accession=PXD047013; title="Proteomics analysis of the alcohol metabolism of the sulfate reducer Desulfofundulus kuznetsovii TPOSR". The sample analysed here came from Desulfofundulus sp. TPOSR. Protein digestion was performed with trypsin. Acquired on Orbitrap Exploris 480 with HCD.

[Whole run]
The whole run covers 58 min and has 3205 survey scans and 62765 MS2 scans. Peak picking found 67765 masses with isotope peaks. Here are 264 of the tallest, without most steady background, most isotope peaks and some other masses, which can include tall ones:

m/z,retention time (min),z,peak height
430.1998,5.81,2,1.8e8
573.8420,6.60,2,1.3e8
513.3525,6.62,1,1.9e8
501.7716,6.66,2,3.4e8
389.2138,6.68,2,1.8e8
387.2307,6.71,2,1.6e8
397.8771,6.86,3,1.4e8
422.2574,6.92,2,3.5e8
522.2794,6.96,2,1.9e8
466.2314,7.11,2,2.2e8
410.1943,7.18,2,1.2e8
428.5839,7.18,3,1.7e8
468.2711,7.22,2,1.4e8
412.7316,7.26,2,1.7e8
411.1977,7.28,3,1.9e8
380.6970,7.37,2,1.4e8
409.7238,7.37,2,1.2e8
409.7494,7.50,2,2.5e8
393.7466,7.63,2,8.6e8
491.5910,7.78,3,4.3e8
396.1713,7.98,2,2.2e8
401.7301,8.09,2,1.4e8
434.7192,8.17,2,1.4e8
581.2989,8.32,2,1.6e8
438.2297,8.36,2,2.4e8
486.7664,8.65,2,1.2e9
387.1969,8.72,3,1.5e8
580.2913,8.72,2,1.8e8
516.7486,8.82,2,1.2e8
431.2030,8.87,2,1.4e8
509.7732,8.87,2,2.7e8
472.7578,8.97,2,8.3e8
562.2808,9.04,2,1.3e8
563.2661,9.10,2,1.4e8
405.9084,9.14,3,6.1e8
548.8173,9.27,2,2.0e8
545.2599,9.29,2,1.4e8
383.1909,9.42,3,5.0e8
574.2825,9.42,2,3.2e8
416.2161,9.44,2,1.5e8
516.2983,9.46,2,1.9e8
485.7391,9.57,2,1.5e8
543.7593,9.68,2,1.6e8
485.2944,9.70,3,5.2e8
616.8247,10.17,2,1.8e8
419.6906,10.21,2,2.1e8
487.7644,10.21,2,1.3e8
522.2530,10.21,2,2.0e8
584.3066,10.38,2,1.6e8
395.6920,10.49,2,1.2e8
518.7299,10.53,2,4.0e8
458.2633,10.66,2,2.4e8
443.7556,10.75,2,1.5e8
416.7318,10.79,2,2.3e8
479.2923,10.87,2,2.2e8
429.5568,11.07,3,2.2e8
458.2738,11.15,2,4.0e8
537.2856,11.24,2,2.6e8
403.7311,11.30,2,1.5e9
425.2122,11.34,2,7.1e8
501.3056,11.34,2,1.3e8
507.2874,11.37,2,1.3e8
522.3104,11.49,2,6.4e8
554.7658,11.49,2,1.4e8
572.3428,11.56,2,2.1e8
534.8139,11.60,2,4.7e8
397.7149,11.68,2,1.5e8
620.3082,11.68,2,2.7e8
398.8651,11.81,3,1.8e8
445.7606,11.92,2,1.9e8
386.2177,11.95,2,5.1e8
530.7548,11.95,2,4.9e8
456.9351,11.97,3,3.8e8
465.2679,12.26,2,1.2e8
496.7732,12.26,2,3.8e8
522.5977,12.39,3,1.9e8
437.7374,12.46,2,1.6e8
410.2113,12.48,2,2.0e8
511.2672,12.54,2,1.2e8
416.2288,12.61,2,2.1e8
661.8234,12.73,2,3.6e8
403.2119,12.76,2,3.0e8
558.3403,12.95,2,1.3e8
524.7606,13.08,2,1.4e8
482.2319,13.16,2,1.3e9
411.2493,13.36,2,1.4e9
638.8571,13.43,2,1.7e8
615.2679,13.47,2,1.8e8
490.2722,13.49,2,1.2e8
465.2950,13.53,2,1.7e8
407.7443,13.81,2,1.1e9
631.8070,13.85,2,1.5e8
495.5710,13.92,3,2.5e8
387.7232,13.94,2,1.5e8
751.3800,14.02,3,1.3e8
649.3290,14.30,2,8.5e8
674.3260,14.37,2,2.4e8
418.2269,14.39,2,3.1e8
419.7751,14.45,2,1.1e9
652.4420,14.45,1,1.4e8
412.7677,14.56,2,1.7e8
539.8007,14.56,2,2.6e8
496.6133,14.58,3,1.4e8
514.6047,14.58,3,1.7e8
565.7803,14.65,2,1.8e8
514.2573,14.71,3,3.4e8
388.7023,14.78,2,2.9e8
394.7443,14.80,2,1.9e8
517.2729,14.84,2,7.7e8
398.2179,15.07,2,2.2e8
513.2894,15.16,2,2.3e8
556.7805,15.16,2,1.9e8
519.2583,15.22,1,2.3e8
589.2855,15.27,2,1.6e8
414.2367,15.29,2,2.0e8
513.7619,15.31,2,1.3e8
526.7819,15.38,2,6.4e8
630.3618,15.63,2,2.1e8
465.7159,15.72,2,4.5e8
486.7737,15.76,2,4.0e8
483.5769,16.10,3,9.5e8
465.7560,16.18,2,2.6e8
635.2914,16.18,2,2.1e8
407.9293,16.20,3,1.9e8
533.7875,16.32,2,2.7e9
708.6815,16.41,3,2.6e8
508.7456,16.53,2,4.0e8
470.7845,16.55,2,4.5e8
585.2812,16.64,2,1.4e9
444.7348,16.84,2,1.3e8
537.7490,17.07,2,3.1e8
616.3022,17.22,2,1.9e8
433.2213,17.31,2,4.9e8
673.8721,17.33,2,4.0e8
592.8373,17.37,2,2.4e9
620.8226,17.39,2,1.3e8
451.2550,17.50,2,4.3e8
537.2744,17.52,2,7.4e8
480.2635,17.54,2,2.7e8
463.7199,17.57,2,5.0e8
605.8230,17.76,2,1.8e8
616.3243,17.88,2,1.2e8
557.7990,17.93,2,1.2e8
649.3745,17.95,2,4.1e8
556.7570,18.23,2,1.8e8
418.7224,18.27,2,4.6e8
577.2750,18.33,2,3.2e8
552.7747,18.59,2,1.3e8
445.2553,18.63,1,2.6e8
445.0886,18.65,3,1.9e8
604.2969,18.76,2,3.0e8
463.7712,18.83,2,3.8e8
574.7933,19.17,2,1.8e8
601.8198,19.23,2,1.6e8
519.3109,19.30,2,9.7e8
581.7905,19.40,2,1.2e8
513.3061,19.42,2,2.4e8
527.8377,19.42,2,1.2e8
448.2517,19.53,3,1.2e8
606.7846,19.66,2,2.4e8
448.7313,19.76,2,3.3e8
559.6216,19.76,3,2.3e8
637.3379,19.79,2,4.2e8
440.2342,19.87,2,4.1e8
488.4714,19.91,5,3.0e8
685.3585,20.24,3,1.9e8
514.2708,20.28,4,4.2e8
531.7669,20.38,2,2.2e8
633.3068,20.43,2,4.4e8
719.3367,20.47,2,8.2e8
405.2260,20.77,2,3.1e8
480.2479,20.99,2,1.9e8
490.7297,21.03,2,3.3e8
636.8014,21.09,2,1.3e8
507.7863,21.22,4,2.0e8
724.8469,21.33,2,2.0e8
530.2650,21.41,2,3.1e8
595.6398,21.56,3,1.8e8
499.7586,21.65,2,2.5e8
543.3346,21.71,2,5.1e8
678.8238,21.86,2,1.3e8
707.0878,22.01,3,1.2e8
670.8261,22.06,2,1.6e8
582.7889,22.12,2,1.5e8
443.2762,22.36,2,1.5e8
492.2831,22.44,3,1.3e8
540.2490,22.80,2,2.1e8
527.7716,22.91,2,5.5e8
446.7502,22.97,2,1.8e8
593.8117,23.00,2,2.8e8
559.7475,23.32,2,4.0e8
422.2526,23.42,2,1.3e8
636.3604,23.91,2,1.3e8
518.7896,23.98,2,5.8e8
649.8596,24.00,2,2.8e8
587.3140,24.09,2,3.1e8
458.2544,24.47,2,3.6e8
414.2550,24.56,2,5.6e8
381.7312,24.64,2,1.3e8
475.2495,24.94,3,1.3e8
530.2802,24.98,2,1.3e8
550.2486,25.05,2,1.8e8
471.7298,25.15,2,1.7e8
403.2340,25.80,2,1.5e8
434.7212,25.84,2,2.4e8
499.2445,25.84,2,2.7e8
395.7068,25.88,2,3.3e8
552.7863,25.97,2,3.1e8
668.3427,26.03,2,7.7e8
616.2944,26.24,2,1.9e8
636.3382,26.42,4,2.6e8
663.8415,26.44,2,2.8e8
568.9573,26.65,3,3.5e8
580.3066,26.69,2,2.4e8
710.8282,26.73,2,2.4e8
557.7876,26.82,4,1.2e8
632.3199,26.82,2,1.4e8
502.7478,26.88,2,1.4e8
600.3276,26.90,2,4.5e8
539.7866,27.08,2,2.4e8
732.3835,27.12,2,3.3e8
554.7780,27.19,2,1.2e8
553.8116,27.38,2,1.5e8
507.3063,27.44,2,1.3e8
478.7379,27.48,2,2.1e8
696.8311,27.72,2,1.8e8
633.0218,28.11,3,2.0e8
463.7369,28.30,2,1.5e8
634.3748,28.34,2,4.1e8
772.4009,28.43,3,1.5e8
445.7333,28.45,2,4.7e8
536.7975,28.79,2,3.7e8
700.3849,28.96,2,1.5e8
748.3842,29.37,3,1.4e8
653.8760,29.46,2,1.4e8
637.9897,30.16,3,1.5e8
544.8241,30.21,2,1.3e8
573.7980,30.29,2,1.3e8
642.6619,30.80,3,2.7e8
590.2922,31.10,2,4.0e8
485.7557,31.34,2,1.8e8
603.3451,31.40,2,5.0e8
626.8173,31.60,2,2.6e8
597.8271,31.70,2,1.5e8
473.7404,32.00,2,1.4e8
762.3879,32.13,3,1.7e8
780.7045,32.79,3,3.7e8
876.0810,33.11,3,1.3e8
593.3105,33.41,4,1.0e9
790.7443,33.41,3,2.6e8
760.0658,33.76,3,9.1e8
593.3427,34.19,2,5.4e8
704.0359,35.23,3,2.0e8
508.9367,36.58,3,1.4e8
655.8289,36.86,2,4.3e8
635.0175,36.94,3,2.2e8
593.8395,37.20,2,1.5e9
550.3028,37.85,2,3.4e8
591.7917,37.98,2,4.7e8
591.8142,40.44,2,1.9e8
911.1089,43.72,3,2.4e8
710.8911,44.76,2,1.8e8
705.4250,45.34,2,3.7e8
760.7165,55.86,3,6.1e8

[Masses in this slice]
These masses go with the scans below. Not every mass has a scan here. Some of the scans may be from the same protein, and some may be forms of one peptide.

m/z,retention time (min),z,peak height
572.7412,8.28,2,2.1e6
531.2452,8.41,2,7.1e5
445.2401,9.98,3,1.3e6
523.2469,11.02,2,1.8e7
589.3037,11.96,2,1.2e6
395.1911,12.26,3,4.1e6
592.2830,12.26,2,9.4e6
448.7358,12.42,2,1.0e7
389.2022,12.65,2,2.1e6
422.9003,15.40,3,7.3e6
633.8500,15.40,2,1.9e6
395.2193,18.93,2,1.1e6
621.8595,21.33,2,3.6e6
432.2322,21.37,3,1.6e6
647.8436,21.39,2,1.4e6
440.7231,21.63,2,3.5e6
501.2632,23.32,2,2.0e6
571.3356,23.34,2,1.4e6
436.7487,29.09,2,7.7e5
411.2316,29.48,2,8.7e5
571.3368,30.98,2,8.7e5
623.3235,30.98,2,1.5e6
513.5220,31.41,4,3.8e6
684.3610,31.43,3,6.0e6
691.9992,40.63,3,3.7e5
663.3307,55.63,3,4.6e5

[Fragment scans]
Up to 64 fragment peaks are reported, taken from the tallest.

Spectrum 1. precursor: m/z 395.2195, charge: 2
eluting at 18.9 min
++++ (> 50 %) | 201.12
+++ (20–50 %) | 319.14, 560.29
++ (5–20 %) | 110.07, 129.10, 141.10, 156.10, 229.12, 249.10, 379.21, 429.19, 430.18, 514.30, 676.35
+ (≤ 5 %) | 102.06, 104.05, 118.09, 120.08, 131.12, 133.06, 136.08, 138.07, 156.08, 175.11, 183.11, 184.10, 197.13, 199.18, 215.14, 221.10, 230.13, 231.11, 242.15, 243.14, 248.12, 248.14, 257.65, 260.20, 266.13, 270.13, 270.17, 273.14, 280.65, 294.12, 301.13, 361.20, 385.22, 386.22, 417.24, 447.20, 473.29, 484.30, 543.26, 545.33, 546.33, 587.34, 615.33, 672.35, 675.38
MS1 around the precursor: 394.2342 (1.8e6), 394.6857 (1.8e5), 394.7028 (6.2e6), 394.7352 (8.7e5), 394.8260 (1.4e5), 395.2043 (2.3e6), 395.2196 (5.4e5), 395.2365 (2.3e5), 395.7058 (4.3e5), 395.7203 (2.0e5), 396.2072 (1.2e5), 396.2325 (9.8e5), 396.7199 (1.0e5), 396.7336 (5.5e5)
Peak labels: 118.09 = y1 +V, 175.11 = y2 +G, 676.35 = y6, 229.12 = b2 +ID, 385.22 = b3 +R, 484.30 = b4 +V, 615.33 = b5 +M, 672.35 = b6 +G, 201.12 = a2, 587.34 = a5, 386.22 = precursor-H2O++, 104.05 = M immonium
Top hit: IDRVMGV
How sure: moderate

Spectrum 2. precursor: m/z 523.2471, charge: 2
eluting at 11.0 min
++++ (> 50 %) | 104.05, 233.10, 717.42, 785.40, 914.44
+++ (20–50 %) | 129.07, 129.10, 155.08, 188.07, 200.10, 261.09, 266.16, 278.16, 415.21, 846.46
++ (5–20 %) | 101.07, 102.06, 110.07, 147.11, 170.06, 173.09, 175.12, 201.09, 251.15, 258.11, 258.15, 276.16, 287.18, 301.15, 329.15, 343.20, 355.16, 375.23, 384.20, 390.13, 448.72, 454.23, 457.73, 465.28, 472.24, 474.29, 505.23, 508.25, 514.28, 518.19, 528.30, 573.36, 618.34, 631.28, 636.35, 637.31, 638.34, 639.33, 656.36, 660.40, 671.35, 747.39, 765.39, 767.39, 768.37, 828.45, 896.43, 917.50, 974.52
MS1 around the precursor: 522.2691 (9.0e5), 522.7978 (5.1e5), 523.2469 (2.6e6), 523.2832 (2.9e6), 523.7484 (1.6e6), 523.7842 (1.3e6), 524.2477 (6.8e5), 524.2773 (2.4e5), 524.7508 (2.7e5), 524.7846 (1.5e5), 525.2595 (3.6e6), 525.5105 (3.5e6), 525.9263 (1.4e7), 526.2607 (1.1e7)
Peak labels: 278.16 = y2 +KM, 415.21 = y3 +H, 528.30 = y4 +L, 656.36 = y5 +Q, 785.40 = y6 +E, 914.44 = y7 +E, 457.73 = y7++, 261.09 = b2 +ME, 390.13 = b3 +E, 518.19 = b4 +Q, 631.28 = b5 +L, 896.43 = b7 +HK, 448.72 = b7++, 639.33 = y5-NH3, 767.39 = y6-H2O, 768.37 = y6-NH3, 384.20 = y6-H2O++, 233.10 = a2, 251.15 = int(LH), 258.11 = int(EQ), 266.16 = int(HK), 508.25 = int(EQLH), 101.07 = Q immonium, 102.06 = E immonium, 104.05 = M immonium, 110.07 = H immonium
Top hit: MEEQLHKM
How sure: very strong

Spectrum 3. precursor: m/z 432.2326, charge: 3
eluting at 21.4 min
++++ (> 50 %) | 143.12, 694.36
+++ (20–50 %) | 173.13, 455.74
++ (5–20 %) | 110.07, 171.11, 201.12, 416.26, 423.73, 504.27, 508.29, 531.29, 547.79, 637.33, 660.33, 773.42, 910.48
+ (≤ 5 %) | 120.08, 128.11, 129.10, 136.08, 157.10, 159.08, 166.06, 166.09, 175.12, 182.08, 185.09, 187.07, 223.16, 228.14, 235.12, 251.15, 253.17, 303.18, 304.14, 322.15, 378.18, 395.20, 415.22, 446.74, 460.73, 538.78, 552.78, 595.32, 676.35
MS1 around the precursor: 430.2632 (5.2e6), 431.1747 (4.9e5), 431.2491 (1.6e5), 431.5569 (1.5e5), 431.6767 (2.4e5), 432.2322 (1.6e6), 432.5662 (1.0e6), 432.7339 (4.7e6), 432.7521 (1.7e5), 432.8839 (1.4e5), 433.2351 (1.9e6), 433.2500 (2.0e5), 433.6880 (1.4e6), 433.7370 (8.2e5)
Peak labels: 175.12 = y1 +R, 303.18 = y3 +AG, 416.26 = y4 +L, 531.29 = y5 +D, 660.33 = y6 +E, 773.42 = y7 +L, 910.48 = y8 +H, 455.74 = y8++, 504.27 = y9++ +P, 547.79 = y10++ +S, 201.12 = b2 +SL, 446.74 = y8-H2O++, 538.78 = y10-H2O++, 595.32 = y11-H2O++, 173.13 = a2, 304.14 = int(SPH-H2O), 322.15 = int(SPH), 110.07 = H immonium
Top hit: SLSPHLEDLAGR
How sure: very strong

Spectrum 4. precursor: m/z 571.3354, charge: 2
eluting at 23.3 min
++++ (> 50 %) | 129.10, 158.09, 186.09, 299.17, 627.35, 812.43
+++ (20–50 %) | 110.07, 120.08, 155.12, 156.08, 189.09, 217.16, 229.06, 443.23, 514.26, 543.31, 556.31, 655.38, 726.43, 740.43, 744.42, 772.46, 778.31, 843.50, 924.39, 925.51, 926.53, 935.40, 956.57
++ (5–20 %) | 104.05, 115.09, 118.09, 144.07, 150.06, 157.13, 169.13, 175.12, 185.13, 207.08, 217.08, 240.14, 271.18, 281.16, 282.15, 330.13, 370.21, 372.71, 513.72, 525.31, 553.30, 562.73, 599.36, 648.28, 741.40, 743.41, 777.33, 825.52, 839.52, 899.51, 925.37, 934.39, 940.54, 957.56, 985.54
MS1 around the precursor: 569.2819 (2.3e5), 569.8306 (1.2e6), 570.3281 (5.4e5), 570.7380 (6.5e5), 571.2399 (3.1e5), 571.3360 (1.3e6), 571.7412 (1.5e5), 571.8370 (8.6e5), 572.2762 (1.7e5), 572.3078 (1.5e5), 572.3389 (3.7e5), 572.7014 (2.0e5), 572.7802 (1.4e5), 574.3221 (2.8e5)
Peak labels: 118.09 = y1 +V, 217.16 = y2 +V, 772.46 = y8, 843.50 = y9 +A, 956.57 = y10 +I, 186.09 = b2 +NA, 299.17 = b3 +I, 370.21 = b4 +A, 812.43 = b9, 925.51 = b10 +I, 281.16 = b3-H2O, 282.15 = b3-NH3, 158.09 = a2, 271.18 = a3
Top hit: NAIAGADKAIVV
How sure: very strong

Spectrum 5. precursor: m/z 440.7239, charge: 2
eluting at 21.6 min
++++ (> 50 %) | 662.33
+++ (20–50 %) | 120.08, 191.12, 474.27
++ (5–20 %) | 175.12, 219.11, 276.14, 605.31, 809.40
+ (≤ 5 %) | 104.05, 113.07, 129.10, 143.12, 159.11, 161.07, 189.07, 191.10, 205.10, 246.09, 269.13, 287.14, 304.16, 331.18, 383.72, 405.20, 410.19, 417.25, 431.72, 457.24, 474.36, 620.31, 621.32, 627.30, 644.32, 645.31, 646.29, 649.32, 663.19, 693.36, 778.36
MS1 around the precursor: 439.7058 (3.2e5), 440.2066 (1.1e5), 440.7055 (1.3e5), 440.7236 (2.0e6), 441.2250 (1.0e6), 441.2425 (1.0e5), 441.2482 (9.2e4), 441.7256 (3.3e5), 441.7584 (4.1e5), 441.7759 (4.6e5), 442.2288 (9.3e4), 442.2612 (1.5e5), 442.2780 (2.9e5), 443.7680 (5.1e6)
Peak labels: 175.12 = y1 +R, 304.16 = y2 +E, 417.25 = y3 +I, 474.27 = y4 +G, 605.31 = y5 +M, 662.33 = y6 +G, 809.40 = y7 +F, 405.20 = y7++, 219.11 = b2 +AF, 276.14 = b3 +G, 287.14 = y2-NH3, 457.24 = y4-NH3, 644.32 = y6-H2O, 645.31 = y6-NH3, 191.12 = a2, 431.72 = precursor-H2O++, 161.07 = int(GM-CO), 189.07 = int(GM), 205.10 = int(FG), 246.09 = int(GMG), 104.05 = M immonium, 120.08 = F immonium
Top hit: AFGMGIER
How sure: very strong

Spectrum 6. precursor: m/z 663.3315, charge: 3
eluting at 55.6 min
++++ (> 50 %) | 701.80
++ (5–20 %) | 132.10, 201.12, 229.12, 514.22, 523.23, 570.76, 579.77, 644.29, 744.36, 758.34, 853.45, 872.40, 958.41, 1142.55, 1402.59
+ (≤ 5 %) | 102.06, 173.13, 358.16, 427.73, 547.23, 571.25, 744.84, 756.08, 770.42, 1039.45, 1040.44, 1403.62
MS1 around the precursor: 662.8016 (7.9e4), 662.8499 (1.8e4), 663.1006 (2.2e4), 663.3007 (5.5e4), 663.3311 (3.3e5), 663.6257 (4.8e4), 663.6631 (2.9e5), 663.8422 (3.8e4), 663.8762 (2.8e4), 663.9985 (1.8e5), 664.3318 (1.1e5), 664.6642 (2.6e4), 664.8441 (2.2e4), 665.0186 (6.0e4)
Peak labels: 132.10 = y1 +L, 958.41 = b8, 523.23 = b9++ +S, 579.77 = b10++ +I, 644.29 = b11++ +E, 1402.59 = b12 +D, 701.80 = b12++, 758.34 = b13++ +I, 872.40 = b15++ +ID, 514.22 = b9-H2O++, 570.76 = b10-H2O++, 571.25 = b10-NH3++, 173.13 = int(SI-CO), 201.12 = int(SI), 229.12 = int(DI), 358.16 = int(IED), 102.06 = E immonium
Top hit: MVRHGDMMSIEDIIDIL
How sure: very strong

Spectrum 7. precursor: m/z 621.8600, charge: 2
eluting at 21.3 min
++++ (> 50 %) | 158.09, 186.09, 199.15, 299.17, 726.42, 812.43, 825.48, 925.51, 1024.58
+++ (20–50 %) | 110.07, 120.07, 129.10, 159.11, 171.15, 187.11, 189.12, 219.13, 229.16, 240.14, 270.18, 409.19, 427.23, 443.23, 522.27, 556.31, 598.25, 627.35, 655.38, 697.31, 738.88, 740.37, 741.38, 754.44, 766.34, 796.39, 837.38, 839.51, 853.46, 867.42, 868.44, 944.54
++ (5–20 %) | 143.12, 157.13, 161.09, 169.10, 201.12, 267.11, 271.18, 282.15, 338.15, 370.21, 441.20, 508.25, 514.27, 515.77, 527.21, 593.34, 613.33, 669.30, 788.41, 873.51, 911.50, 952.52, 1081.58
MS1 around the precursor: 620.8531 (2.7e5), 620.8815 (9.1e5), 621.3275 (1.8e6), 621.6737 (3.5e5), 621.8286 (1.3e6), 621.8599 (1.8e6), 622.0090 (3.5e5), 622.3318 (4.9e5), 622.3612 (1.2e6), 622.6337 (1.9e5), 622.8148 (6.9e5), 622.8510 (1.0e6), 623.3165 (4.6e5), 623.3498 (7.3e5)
Relative to scan 4, this peptide measures about 101.05 Da heavier. The peaks in common include that scan's b2, b3, b4, b9 and b10. Moved by the same mass: that scan's y1 to 219.13 (y2 here), y8 to 873.51 (y9 here), y9 to 944.54 (y10 here).
Peak labels: 120.07 = y1 +T, 219.13 = y2 +V, 873.51 = y9, 944.54 = y10 +A, 186.09 = b2 +NA, 299.17 = b3 +I, 370.21 = b4 +A, 427.23 = b5 +G, 812.43 = b9, 925.51 = b10 +I, 1024.58 = b11 +V, 201.12 = y2-H2O, 282.15 = b3-NH3, 158.09 = a2, 271.18 = a3
Top hit: NAIAGADKAIVVT
How sure: very strong

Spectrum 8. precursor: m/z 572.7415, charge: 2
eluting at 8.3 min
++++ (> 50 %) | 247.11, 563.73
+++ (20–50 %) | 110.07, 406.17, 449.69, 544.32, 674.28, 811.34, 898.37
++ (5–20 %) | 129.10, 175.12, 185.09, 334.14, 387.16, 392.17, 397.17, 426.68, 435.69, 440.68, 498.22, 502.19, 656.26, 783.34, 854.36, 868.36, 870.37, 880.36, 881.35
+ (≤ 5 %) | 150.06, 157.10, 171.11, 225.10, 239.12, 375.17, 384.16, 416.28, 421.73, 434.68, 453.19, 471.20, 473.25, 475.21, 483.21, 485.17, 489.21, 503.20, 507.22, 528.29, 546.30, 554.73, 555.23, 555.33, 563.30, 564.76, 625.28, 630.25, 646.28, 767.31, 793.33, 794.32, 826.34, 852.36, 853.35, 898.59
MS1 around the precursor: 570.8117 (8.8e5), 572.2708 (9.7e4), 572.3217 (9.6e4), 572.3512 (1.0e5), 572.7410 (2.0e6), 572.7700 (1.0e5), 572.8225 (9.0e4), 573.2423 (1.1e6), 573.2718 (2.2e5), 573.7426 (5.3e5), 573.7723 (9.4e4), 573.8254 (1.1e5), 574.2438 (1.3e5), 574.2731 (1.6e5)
Peak labels: 150.06 = y1 +M, 247.11 = y2 +P, 334.14 = y3 +S, 471.20 = y4 +H, 387.16 = b3 +RDD, 502.19 = b4 +D, 674.28 = b6 +AT, 811.34 = b7 +H, 406.17 = b7++, 898.37 = b8 +S, 449.69 = b8++, 498.22 = b9++ +P, 453.19 = y4-H2O, 625.28 = y6-H2O, 485.17 = b4-NH3, 656.26 = b6-H2O, 793.33 = b7-H2O, 794.32 = b7-NH3, 397.17 = b7-H2O++, 880.36 = b8-H2O, 881.35 = b8-NH3, 440.68 = b8-H2O++, 489.21 = b9-H2O++, 646.28 = a6, 783.34 = a7, 870.37 = a8, 563.73 = precursor-H2O++, 157.10 = int(SP-CO), 185.09 = int(SP), 225.10 = int(HS), 239.12 = int(TH), 110.07 = H immonium
Top hit: RDDDATHSPM
How sure: very strong

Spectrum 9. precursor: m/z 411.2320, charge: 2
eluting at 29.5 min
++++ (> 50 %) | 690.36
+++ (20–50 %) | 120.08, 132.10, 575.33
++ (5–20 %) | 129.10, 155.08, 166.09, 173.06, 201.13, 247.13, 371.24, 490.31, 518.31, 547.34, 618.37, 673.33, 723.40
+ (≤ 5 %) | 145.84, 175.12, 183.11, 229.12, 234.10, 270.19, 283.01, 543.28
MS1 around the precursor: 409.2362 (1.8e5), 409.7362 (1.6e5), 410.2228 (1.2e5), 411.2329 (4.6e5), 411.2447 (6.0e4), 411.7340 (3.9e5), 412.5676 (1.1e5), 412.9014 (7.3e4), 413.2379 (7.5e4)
Peak labels: 132.10 = y1 +L, 247.13 = y2 +D, 270.19 = b2 +RI, 371.24 = b3 +T, 518.31 = b4 +F, 575.33 = b5 +G, 690.36 = b6 +D, 229.12 = y2-H2O, 673.33 = b6-NH3, 490.31 = a4, 547.34 = a5, 173.06 = int(GD), 120.08 = F immonium
Top hit: RITFGDL
How sure: very strong

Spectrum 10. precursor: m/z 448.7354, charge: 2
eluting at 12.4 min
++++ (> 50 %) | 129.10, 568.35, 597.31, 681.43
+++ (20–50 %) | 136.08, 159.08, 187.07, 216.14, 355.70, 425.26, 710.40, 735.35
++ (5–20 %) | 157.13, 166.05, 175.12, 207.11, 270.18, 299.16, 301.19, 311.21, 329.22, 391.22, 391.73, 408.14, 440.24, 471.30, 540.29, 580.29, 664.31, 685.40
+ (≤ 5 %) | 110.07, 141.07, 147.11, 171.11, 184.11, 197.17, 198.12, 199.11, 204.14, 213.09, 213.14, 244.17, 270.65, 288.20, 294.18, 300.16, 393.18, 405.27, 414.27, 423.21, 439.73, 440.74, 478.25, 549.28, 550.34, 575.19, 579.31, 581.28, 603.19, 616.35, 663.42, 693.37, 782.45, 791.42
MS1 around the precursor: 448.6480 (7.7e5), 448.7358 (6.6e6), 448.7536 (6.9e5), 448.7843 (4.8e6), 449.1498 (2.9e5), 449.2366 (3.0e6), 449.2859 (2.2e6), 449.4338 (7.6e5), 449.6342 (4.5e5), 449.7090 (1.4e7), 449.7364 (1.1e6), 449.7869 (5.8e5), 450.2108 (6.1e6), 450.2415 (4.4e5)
Peak labels: 175.12 = y1 +R, 288.20 = y2 +I, 425.26 = y3 +H, 540.29 = y4 +D, 270.65 = y4++, 597.31 = y5 +G, 299.16 = y5++, 710.40 = y6 +L, 355.70 = y6++, 391.22 = y7++ +A, 187.07 = b2 +DA, 300.16 = b3 +L, 579.31 = y5-H2O, 580.29 = y5-NH3, 693.37 = y6-NH3, 159.08 = a2, 439.73 = precursor-H2O++, 171.11 = int(LG), 110.07 = H immonium
Top hit: DALGDHIR
How sure: very strong

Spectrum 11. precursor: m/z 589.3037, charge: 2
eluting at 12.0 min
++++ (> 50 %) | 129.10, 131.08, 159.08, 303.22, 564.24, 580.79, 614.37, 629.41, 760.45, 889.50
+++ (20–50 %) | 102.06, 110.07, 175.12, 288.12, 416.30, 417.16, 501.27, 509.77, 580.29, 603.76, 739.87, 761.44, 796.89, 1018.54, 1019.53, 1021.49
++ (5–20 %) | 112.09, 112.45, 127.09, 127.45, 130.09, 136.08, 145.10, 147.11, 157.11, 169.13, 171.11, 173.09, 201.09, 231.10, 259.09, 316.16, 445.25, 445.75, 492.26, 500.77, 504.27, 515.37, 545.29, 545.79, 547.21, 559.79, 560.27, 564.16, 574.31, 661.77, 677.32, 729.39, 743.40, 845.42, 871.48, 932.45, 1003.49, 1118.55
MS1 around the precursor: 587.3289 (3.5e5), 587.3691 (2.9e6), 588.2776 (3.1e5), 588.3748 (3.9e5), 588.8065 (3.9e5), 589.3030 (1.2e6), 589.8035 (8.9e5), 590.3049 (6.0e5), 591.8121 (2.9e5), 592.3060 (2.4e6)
Peak labels: 175.12 = y1 +R, 614.37 = y6, 729.39 = y7 +D, 564.24 = b4, 845.42 = b7 +LPA, 932.45 = b8 +S, 1003.49 = b9 +A, 157.11 = y1-H2O, 316.16 = y3-NH3, 580.79 = precursor-NH3++, 102.06 = E immonium, 112.09 = R-NH3 immonium, 136.08 = Y immonium
Top hit: RYEDLPASAR
How sure: very strong

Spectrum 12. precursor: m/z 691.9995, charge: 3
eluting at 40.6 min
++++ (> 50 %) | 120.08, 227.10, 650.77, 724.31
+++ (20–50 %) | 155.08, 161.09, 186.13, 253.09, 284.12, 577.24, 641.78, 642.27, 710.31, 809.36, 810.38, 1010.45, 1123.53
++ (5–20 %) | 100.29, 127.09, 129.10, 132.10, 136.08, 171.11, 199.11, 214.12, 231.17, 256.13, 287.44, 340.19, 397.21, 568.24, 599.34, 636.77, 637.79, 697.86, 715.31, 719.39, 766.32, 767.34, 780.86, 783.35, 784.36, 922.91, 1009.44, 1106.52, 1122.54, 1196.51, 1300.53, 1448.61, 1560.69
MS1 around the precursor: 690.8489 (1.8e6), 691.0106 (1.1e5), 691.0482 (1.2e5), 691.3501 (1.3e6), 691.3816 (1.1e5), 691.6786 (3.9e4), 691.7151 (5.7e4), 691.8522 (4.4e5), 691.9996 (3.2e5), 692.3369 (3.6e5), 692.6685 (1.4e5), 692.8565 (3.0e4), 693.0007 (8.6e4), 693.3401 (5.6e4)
Peak labels: 132.10 = y1 +L, 231.17 = y2 +V, 253.09 = b2 +DH, 577.24 = b10++, 1300.53 = b11 +F, 650.77 = b11++, 724.31 = b12++ +F, 1560.69 = b13 +I, 780.86 = b13++, 809.36 = b14++ +G, 568.24 = b10-H2O++, 641.78 = b11-H2O++, 715.31 = b12-H2O++, 127.09 = int(GP-CO), 155.08 = int(GP), 171.11 = int(IG), 199.11 = int(PE-CO), 227.10 = int(PE), 284.12 = int(GPE), 397.21 = int(IGPE), 120.08 = F immonium
Top hit: DHPARDMQDSFFIGPEVL
How sure: strong

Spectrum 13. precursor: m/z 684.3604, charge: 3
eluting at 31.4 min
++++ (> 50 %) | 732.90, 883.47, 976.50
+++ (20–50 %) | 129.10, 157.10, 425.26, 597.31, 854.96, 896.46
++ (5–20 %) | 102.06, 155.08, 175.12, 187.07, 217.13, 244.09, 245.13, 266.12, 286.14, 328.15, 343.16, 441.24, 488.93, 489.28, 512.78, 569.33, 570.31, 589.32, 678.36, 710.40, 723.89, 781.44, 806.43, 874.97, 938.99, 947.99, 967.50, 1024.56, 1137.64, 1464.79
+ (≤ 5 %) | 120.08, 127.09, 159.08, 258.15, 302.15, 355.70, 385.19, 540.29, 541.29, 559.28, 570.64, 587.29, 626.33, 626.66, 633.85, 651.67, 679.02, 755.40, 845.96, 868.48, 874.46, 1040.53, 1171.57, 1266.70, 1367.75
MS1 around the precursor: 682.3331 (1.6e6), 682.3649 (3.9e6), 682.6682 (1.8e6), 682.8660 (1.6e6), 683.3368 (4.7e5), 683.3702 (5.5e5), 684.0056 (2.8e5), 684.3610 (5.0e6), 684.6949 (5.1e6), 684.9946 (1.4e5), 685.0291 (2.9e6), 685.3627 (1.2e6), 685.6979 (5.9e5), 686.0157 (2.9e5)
Compared with scan 10, this peptide measures about 1154.60 Da heavier. Recurring here: that scan's y1, y3, y4, y5, y6 and y6++.
Peak labels: 175.12 = y1 +R, 425.26 = y3 +HI, 540.29 = y4 +D, 597.31 = y5 +G, 710.40 = y6 +L, 355.70 = y6++, 781.44 = y7 +A, 896.46 = y8 +D, 1024.56 = y9 +K, 512.78 = y9++, 1137.64 = y10 +L, 569.33 = y10++, 1266.70 = y11 +E, 633.85 = y11++, 1367.75 = y12 +T, 1464.79 = y13 +P, 732.90 = y13++, 806.43 = y14++ +F, 854.96 = y15++ +P, 883.47 = y16++ +G, 589.32 = y16+++, 947.99 = y17++ +E, 976.50 = y18++ +G, 157.10 = b2 +VG, 286.14 = b3 +E, 343.16 = b4 +G, 587.29 = b6 +PF, 938.99 = b18++, 723.89 = y13-H2O++, 845.96 = y15-H2O++, 874.46 = y16-H2O++, 874.97 = y16-NH3++, 967.50 = y18-H2O++, 129.10 = a2, 258.15 = a3, 678.36 = precursor-H2O+++, 127.09 = int(GP-CO), 155.08 = int(GP), 159.08 = int(GE-CO), 187.07 = int(GE), 217.13 = int(PF-CO), 244.09 = int(GEG), 245.13 = int(PF), 302.15 = int(GPF), 328.15 = int(PTE), 441.24 = int(PTEL), 102.06 = E immonium, 120.08 = F immonium
Top hit: VGEGPFPTELKDALGDHIR
How sure: very strong

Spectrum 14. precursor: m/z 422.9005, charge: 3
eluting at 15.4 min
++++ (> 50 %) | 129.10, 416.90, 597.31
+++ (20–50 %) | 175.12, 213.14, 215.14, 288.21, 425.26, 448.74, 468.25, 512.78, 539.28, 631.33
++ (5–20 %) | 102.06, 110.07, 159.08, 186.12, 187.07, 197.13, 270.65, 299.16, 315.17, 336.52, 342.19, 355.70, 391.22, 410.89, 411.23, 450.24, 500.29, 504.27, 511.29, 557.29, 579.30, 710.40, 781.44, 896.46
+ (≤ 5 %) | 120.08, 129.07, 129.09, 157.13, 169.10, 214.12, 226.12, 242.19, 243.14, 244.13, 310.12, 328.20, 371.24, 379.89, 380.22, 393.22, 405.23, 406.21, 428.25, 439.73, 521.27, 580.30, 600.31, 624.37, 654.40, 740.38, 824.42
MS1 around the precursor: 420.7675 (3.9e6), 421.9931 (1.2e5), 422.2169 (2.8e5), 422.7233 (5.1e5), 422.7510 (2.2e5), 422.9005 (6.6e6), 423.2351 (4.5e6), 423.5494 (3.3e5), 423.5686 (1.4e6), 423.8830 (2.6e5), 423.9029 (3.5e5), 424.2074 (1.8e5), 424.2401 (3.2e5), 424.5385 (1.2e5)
Compared with scan 10, this peptide measures about 370.22 Da heavier. Recurring here: scan 10's y2, y3, y4++, y5, y5++, y6, y6++ and y7++. Shifted by that mass: scan 10's b2 to 557.29 (b5 here).
Peak labels: 175.12 = y1 +R, 288.21 = y2 +I, 425.26 = y3 +H, 213.14 = y3++, 270.65 = y4++ +D, 597.31 = y5 +G, 299.16 = y5++, 710.40 = y6 +L, 355.70 = y6++, 781.44 = y7 +A, 391.22 = y7++, 896.46 = y8 +D, 448.74 = y8++, 512.78 = y9++ +K, 342.19 = y9+++, 379.89 = y10+++ +L, 243.14 = b2 +EL, 557.29 = b5 +KDA, 579.30 = y5-H2O, 439.73 = y8-H2O++, 504.27 = y9-NH3++, 468.25 = b4-H2O, 539.28 = b5-H2O, 824.42 = b8-H2O, 102.06 = a1, 215.14 = a2, 416.90 = precursor-H2O+++, 159.08 = int(DA-CO), 187.07 = int(DA), 242.19 = int(LK), 244.13 = int(KD), 310.12 = int(GDH), 315.17 = int(KDA), 428.25 = int(LKDA), 110.07 = H immonium, 380.22 = y10+++ M+1
Top hit: ELKDALGDHIR
How sure: very strong

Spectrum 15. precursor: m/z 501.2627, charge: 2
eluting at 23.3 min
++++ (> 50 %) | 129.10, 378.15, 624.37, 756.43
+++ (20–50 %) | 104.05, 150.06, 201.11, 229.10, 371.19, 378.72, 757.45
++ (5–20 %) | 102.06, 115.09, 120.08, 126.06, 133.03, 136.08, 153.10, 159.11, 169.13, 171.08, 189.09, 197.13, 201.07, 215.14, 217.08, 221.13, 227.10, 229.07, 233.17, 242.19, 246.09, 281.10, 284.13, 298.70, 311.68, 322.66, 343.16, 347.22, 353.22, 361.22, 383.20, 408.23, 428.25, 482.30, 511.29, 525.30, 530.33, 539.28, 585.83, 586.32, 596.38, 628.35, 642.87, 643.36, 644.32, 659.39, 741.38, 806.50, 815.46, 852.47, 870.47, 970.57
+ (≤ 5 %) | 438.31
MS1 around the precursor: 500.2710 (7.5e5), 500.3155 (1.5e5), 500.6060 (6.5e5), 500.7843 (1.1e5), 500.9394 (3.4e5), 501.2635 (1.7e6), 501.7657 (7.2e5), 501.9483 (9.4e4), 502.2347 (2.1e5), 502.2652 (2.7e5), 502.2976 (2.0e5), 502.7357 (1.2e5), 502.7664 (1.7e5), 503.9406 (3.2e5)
Peak labels: 150.06 = y1 +M, 281.10 = y2 +M, 378.15 = y3 +P, 242.19 = b2 +IK, 428.25 = b4 +GE, 525.30 = b5 +P, 624.37 = b6 +V, 361.22 = b7++ +P, 852.47 = b8 +M, 596.38 = a6, 284.13 = int(GEP), 383.20 = int(GEPV), 102.06 = E immonium, 104.05 = M immonium
Top hit: IKGEPVPMM
How sure: very strong

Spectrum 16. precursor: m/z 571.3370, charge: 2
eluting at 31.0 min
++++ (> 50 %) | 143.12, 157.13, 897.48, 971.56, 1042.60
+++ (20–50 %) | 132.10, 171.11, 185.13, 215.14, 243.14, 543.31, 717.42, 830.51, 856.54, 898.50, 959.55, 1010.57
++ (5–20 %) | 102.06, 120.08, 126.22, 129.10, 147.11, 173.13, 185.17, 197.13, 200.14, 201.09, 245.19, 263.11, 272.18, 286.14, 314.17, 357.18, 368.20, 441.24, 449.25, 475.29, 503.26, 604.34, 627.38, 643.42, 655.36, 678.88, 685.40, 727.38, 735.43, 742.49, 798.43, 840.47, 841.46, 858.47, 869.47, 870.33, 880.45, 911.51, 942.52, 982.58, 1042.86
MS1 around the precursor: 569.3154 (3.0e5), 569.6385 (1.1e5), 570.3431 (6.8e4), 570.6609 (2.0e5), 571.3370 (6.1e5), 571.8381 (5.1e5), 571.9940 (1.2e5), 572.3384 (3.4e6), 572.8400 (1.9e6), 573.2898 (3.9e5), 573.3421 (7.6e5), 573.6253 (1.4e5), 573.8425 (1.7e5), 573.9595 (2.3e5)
Peak labels: 132.10 = y1 +L, 245.19 = y2 +I, 643.42 = y5 +RIE, 742.49 = y6 +V, 856.54 = y7 +N, 971.56 = y8 +D, 1042.60 = y9 +A, 171.11 = b2 +VA, 286.14 = b3 +D, 655.36 = b6 +NVR, 897.48 = b8 +IE, 449.25 = b8++, 1010.57 = b9 +I, 880.45 = b8-NH3, 143.12 = a2, 215.14 = int(IE-CO), 243.14 = int(IE), 102.06 = E immonium
Top hit: VADNVRIEIL
How sure: very strong

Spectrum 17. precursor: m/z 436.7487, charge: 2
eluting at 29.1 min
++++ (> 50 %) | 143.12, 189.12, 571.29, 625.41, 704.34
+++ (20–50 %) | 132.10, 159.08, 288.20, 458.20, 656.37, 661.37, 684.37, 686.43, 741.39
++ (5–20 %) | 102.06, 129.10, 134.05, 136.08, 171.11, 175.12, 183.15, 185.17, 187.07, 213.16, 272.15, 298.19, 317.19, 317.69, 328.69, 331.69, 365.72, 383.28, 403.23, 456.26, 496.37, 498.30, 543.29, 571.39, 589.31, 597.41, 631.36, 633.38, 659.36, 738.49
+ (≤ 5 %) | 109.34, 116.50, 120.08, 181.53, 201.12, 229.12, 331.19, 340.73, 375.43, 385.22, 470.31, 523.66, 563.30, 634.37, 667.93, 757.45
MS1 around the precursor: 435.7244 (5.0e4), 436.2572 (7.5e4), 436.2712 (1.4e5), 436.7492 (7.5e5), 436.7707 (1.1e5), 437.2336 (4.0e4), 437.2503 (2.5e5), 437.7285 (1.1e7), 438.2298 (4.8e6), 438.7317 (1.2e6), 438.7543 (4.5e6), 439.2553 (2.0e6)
Peak labels: 132.10 = y1 +L, 189.12 = y2 +G, 571.39 = y5 +RII, 686.43 = y6 +D, 187.07 = b2 +DA, 458.20 = b4 +DR, 571.29 = b5 +I, 684.37 = b6 +I, 741.39 = b7 +G, 171.11 = y2-H2O, 159.08 = a2, 543.29 = a5, 656.37 = a6, 383.28 = int(RII), 385.22 = int(DRI), 456.26 = int(ADRI), 498.30 = int(DRII)
Top hit: DADRIIGL
How sure: very strong

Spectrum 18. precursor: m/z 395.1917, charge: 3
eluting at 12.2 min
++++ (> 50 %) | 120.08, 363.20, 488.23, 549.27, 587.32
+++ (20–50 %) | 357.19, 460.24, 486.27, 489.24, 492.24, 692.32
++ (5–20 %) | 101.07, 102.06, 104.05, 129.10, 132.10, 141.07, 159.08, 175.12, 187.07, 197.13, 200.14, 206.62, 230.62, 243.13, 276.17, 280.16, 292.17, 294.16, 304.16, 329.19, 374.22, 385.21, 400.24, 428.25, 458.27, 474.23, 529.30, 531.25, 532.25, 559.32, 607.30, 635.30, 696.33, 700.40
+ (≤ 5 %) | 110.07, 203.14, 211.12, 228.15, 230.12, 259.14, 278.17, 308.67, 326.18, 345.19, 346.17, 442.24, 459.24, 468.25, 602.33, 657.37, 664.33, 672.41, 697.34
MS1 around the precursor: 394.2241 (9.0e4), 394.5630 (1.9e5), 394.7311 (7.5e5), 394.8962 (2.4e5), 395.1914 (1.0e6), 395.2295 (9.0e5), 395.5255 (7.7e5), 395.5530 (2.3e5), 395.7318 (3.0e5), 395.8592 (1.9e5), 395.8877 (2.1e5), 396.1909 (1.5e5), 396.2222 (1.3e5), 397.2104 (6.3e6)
Peak labels: 175.12 = y1 +R, 276.17 = y2 +T, 363.20 = y3 +S, 492.24 = y4 +E, 549.27 = y5 +G, 696.33 = y6 +F, 228.15 = b2 +AR, 357.19 = b3 +E, 488.23 = b4 +M, 635.30 = b5 +F, 692.32 = b6 +G, 259.14 = y2-NH3, 345.19 = y3-H2O, 346.17 = y3-NH3, 474.23 = y4-H2O, 531.25 = y5-H2O, 211.12 = b2-NH3, 329.19 = a3, 460.24 = a4, 607.30 = a5, 664.33 = a6, 159.08 = int(GE-CO), 187.07 = int(GE), 102.06 = E immonium, 104.05 = M immonium, 120.08 = F immonium
Top hit: AREMFGESTR
How sure: very strong

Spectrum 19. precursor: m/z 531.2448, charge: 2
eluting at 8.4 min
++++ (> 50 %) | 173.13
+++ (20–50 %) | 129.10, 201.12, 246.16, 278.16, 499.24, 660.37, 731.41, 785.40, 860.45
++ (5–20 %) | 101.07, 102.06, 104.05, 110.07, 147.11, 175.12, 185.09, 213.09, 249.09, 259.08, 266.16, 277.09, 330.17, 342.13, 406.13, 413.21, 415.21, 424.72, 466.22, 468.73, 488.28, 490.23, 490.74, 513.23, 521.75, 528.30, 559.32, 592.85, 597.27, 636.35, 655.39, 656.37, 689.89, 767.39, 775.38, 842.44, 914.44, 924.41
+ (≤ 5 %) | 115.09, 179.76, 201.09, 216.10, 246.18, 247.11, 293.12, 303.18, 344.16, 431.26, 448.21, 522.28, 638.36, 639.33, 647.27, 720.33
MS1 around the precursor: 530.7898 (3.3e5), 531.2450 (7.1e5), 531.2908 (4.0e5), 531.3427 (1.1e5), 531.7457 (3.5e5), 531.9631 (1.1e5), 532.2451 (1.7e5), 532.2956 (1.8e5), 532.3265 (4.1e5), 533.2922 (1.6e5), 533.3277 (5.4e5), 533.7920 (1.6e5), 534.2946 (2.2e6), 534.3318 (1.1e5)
Compared with scan 2, this peptide measures about 16.00 Da heavier. Shared peaks include that scan's y2, y3, y4, y5, y6 and y7. Moved by the same mass: that scan's b2 to 277.09, b3 to 406.13, b5 to 647.27.
Peak labels: 278.16 = y2 +KM, 415.21 = y3 +H, 528.30 = y4 +L, 656.37 = y5 +Q, 785.40 = y6 +E, 914.44 = y7 +E, 277.09 = b2 +M(+15.99)E, 406.13 = b3 +E, 647.27 = b5 +QL, 639.33 = y5-NH3, 767.39 = y6-H2O, 213.09 = b2-CH4SO, 259.08 = b2-H2O, 342.13 = b3-CH4SO, 720.33 = b6-CH4SO, 249.09 = a2, 499.24 = precursor-CH4SO++, 101.07 = Q immonium, 102.06 = E immonium, 104.05 = M immonium, 110.07 = H immonium
Top hit: M(+15.99)EEQLHKM
How sure: very strong

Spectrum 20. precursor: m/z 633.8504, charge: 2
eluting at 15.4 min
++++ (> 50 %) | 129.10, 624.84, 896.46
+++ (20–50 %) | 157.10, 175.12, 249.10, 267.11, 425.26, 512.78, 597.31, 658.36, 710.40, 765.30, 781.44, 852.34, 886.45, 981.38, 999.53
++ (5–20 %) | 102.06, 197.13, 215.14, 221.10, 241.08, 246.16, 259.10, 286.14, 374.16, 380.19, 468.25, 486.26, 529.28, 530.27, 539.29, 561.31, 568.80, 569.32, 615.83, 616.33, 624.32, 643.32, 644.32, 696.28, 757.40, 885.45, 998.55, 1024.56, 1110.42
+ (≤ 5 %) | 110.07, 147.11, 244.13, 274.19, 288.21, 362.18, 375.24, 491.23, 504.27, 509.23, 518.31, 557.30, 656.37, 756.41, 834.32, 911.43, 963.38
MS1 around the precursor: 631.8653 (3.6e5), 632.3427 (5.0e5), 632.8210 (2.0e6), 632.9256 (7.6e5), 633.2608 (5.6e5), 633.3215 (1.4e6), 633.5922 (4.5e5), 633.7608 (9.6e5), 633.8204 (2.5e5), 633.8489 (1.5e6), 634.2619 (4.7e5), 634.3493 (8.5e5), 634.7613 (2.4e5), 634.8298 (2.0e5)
The same neutral mass as scan 14, at another charge and at about the same time. Shared peaks include that scan's y1, y2, y3, y5, y6, y7, y8 and y9++.
Peak labels: 175.12 = y1 +R, 288.21 = y2 +I, 425.26 = y3 +H, 597.31 = y5 +GD, 710.40 = y6 +L, 781.44 = y7 +A, 896.46 = y8 +D, 1024.56 = y9 +K, 512.78 = y9++, 569.32 = y10++ +L, 486.26 = b4, 557.30 = b5 +A, 504.27 = y9-NH3++, 468.25 = b4-H2O, 539.29 = b5-H2O, 102.06 = a1, 215.14 = a2, 624.84 = precursor-H2O++, 244.13 = int(KD), 286.14 = int(LGD), 110.07 = H immonium
Top hit: ELKDALGDHIR
How sure: very strong

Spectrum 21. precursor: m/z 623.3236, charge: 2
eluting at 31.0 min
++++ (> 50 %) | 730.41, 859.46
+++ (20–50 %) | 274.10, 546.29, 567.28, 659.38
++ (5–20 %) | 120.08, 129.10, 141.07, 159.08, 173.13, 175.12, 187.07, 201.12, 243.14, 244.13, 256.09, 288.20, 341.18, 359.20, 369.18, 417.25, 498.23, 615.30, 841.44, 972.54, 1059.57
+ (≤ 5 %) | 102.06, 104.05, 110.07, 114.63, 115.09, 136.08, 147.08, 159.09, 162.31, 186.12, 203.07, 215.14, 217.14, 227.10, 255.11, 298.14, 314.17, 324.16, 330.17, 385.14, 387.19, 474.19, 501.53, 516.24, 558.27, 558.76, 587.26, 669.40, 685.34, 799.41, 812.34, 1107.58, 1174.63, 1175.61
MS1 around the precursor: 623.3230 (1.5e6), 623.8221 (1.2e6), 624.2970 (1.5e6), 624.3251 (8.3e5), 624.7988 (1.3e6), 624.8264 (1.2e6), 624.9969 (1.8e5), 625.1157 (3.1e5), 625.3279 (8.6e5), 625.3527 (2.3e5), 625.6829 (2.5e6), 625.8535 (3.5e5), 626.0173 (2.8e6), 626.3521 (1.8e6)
Peak labels: 175.12 = y1 +R, 288.20 = y2 +I, 417.25 = y3 +E, 546.29 = y4 +E, 659.38 = y5 +L, 730.41 = y6 +A, 859.46 = y7 +E, 972.54 = y8 +L, 1059.57 = y9 +S, 187.07 = b2 +AD, 274.10 = b3 +S, 387.19 = b4 +L, 516.24 = b5 +E, 841.44 = y7-H2O, 256.09 = b3-H2O, 369.18 = b4-H2O, 498.23 = b5-H2O, 159.08 = a2, 359.20 = a4, 173.13 = int(SL-CO), 201.12 = int(SL), 203.07 = int(DS), 215.14 = int(LE-CO), 243.14 = int(LE), 314.17 = int(LEA), 330.17 = int(SLE), 102.06 = E immonium
Top hit: ADSLEALEEIR
How sure: very strong

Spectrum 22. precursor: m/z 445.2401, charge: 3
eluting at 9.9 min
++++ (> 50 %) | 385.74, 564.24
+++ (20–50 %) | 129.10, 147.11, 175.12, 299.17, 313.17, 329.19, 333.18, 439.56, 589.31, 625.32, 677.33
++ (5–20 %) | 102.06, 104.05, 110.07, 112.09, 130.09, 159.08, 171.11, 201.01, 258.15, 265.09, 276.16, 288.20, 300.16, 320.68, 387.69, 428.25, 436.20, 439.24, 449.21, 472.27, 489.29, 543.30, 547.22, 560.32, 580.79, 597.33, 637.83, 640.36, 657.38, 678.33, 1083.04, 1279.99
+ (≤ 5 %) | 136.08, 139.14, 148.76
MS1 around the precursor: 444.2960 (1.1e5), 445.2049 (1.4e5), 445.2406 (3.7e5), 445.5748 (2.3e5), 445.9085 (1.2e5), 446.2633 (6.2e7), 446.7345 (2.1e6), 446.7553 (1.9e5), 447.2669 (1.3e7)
Peak labels: 175.12 = y1 +R, 489.29 = y4 +SAR, 560.32 = y5 +A, 657.38 = y6 +P, 329.19 = y6++, 385.74 = y7++ +L, 589.31 = y10++ +YED, 449.21 = b3 +RYE, 564.24 = b4 +D, 677.33 = b5 +L, 387.69 = b6++ +P, 472.27 = y4-NH3, 543.30 = y5-NH3, 640.36 = y6-NH3, 320.68 = y6-NH3++, 580.79 = y10-NH3++, 547.22 = b4-NH3, 439.24 = precursor-H2O+++, 439.56 = precursor-NH3+++, 159.08 = int(AS), 102.06 = E immonium, 112.09 = R-NH3 immonium, 136.08 = Y immonium
Top hit: RYEDLPASARR
How sure: very strong

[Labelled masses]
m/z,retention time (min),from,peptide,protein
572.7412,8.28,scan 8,RDDDATHSPM,pheS
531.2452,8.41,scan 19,M(+15.99)EEQLHKM,pheS
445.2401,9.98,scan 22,RYEDLPASARR,purA
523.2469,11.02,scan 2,MEEQLHKM,pheS
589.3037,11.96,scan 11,RYEDLPASAR,purA
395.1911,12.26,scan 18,AREMFGESTR,pheS
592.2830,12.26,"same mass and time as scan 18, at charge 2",AREMFGESTR,pheS
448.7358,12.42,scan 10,DALGDHIR,purA
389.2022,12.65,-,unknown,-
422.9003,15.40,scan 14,ELKDALGDHIR,purA
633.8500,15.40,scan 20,ELKDALGDHIR,purA
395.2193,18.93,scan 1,IDRVMGV (uncertain),"purA, if the peptide is right"
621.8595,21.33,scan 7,NAIAGADKAIVVT,Septum site-determining protein MinD (A0A1M6FJB3)
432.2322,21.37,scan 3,SLSPHLEDLAGR,Multimeric flavodoxin WrbA (A0A1M6CGB7)
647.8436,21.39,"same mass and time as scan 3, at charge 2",SLSPHLEDLAGR,Multimeric flavodoxin WrbA (A0A1M6CGB7)
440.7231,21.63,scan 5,AFGMGIER,pheS
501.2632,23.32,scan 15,IKGEPVPMM,a variant or close relative of Septum site-determining protein MinD (A0A1M6FJB3)
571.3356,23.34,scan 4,NAIAGADKAIVV,Septum site-determining protein MinD (A0A1M6FJB3)
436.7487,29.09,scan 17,DADRIIGL,Septum site-determining protein MinD (A0A1M6FJB3)
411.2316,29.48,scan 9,RITFGDL,pheS
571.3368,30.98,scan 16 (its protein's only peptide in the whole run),VADNVRIEIL,Preprotein translocase subunit YajC (A0A1M6H7J4) (rests on one peptide)
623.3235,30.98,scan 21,ADSLEALEEIR,pheS
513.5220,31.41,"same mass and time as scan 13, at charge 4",VGEGPFPTELKDALGDHIR,purA
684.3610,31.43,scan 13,VGEGPFPTELKDALGDHIR,purA
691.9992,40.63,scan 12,DHPARDMQDSFFIGPEVL,pheS
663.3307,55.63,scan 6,MVRHGDMMSIEDIIDIL,Septum site-determining protein MinD (A0A1M6FJB3)

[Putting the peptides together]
- Scans 2, 5, 8, 9, 12, 18, 19 and 21: 7 peptides of Phenylalanine--tRNA ligase alpha subunit (pheS, A0A1M6F6U9, Desulfofundulus thermosubterraneus). These scans cover residues 1-8, 19-29, 149-166, 199-208, 220-226, 234-243 and 308-315 of its 340 residues.
- Scans 4, 6, 7, 15 and 17: 5 peptides of Septum site-determining protein MinD (SAMN02745219_01489, A0A1M6FJB3, Desulfofundulus thermosubterraneus) or of its close relatives.
- Scans 10, 11, 13, 14, 20 and 22: 5 peptides of Adenylosuccinate synthetase (purA, A0A1M6D4E7, Desulfofundulus thermosubterraneus). These scans cover residues 272-290 and 385-395 of its 427 residues. Scan 1 may belong here too.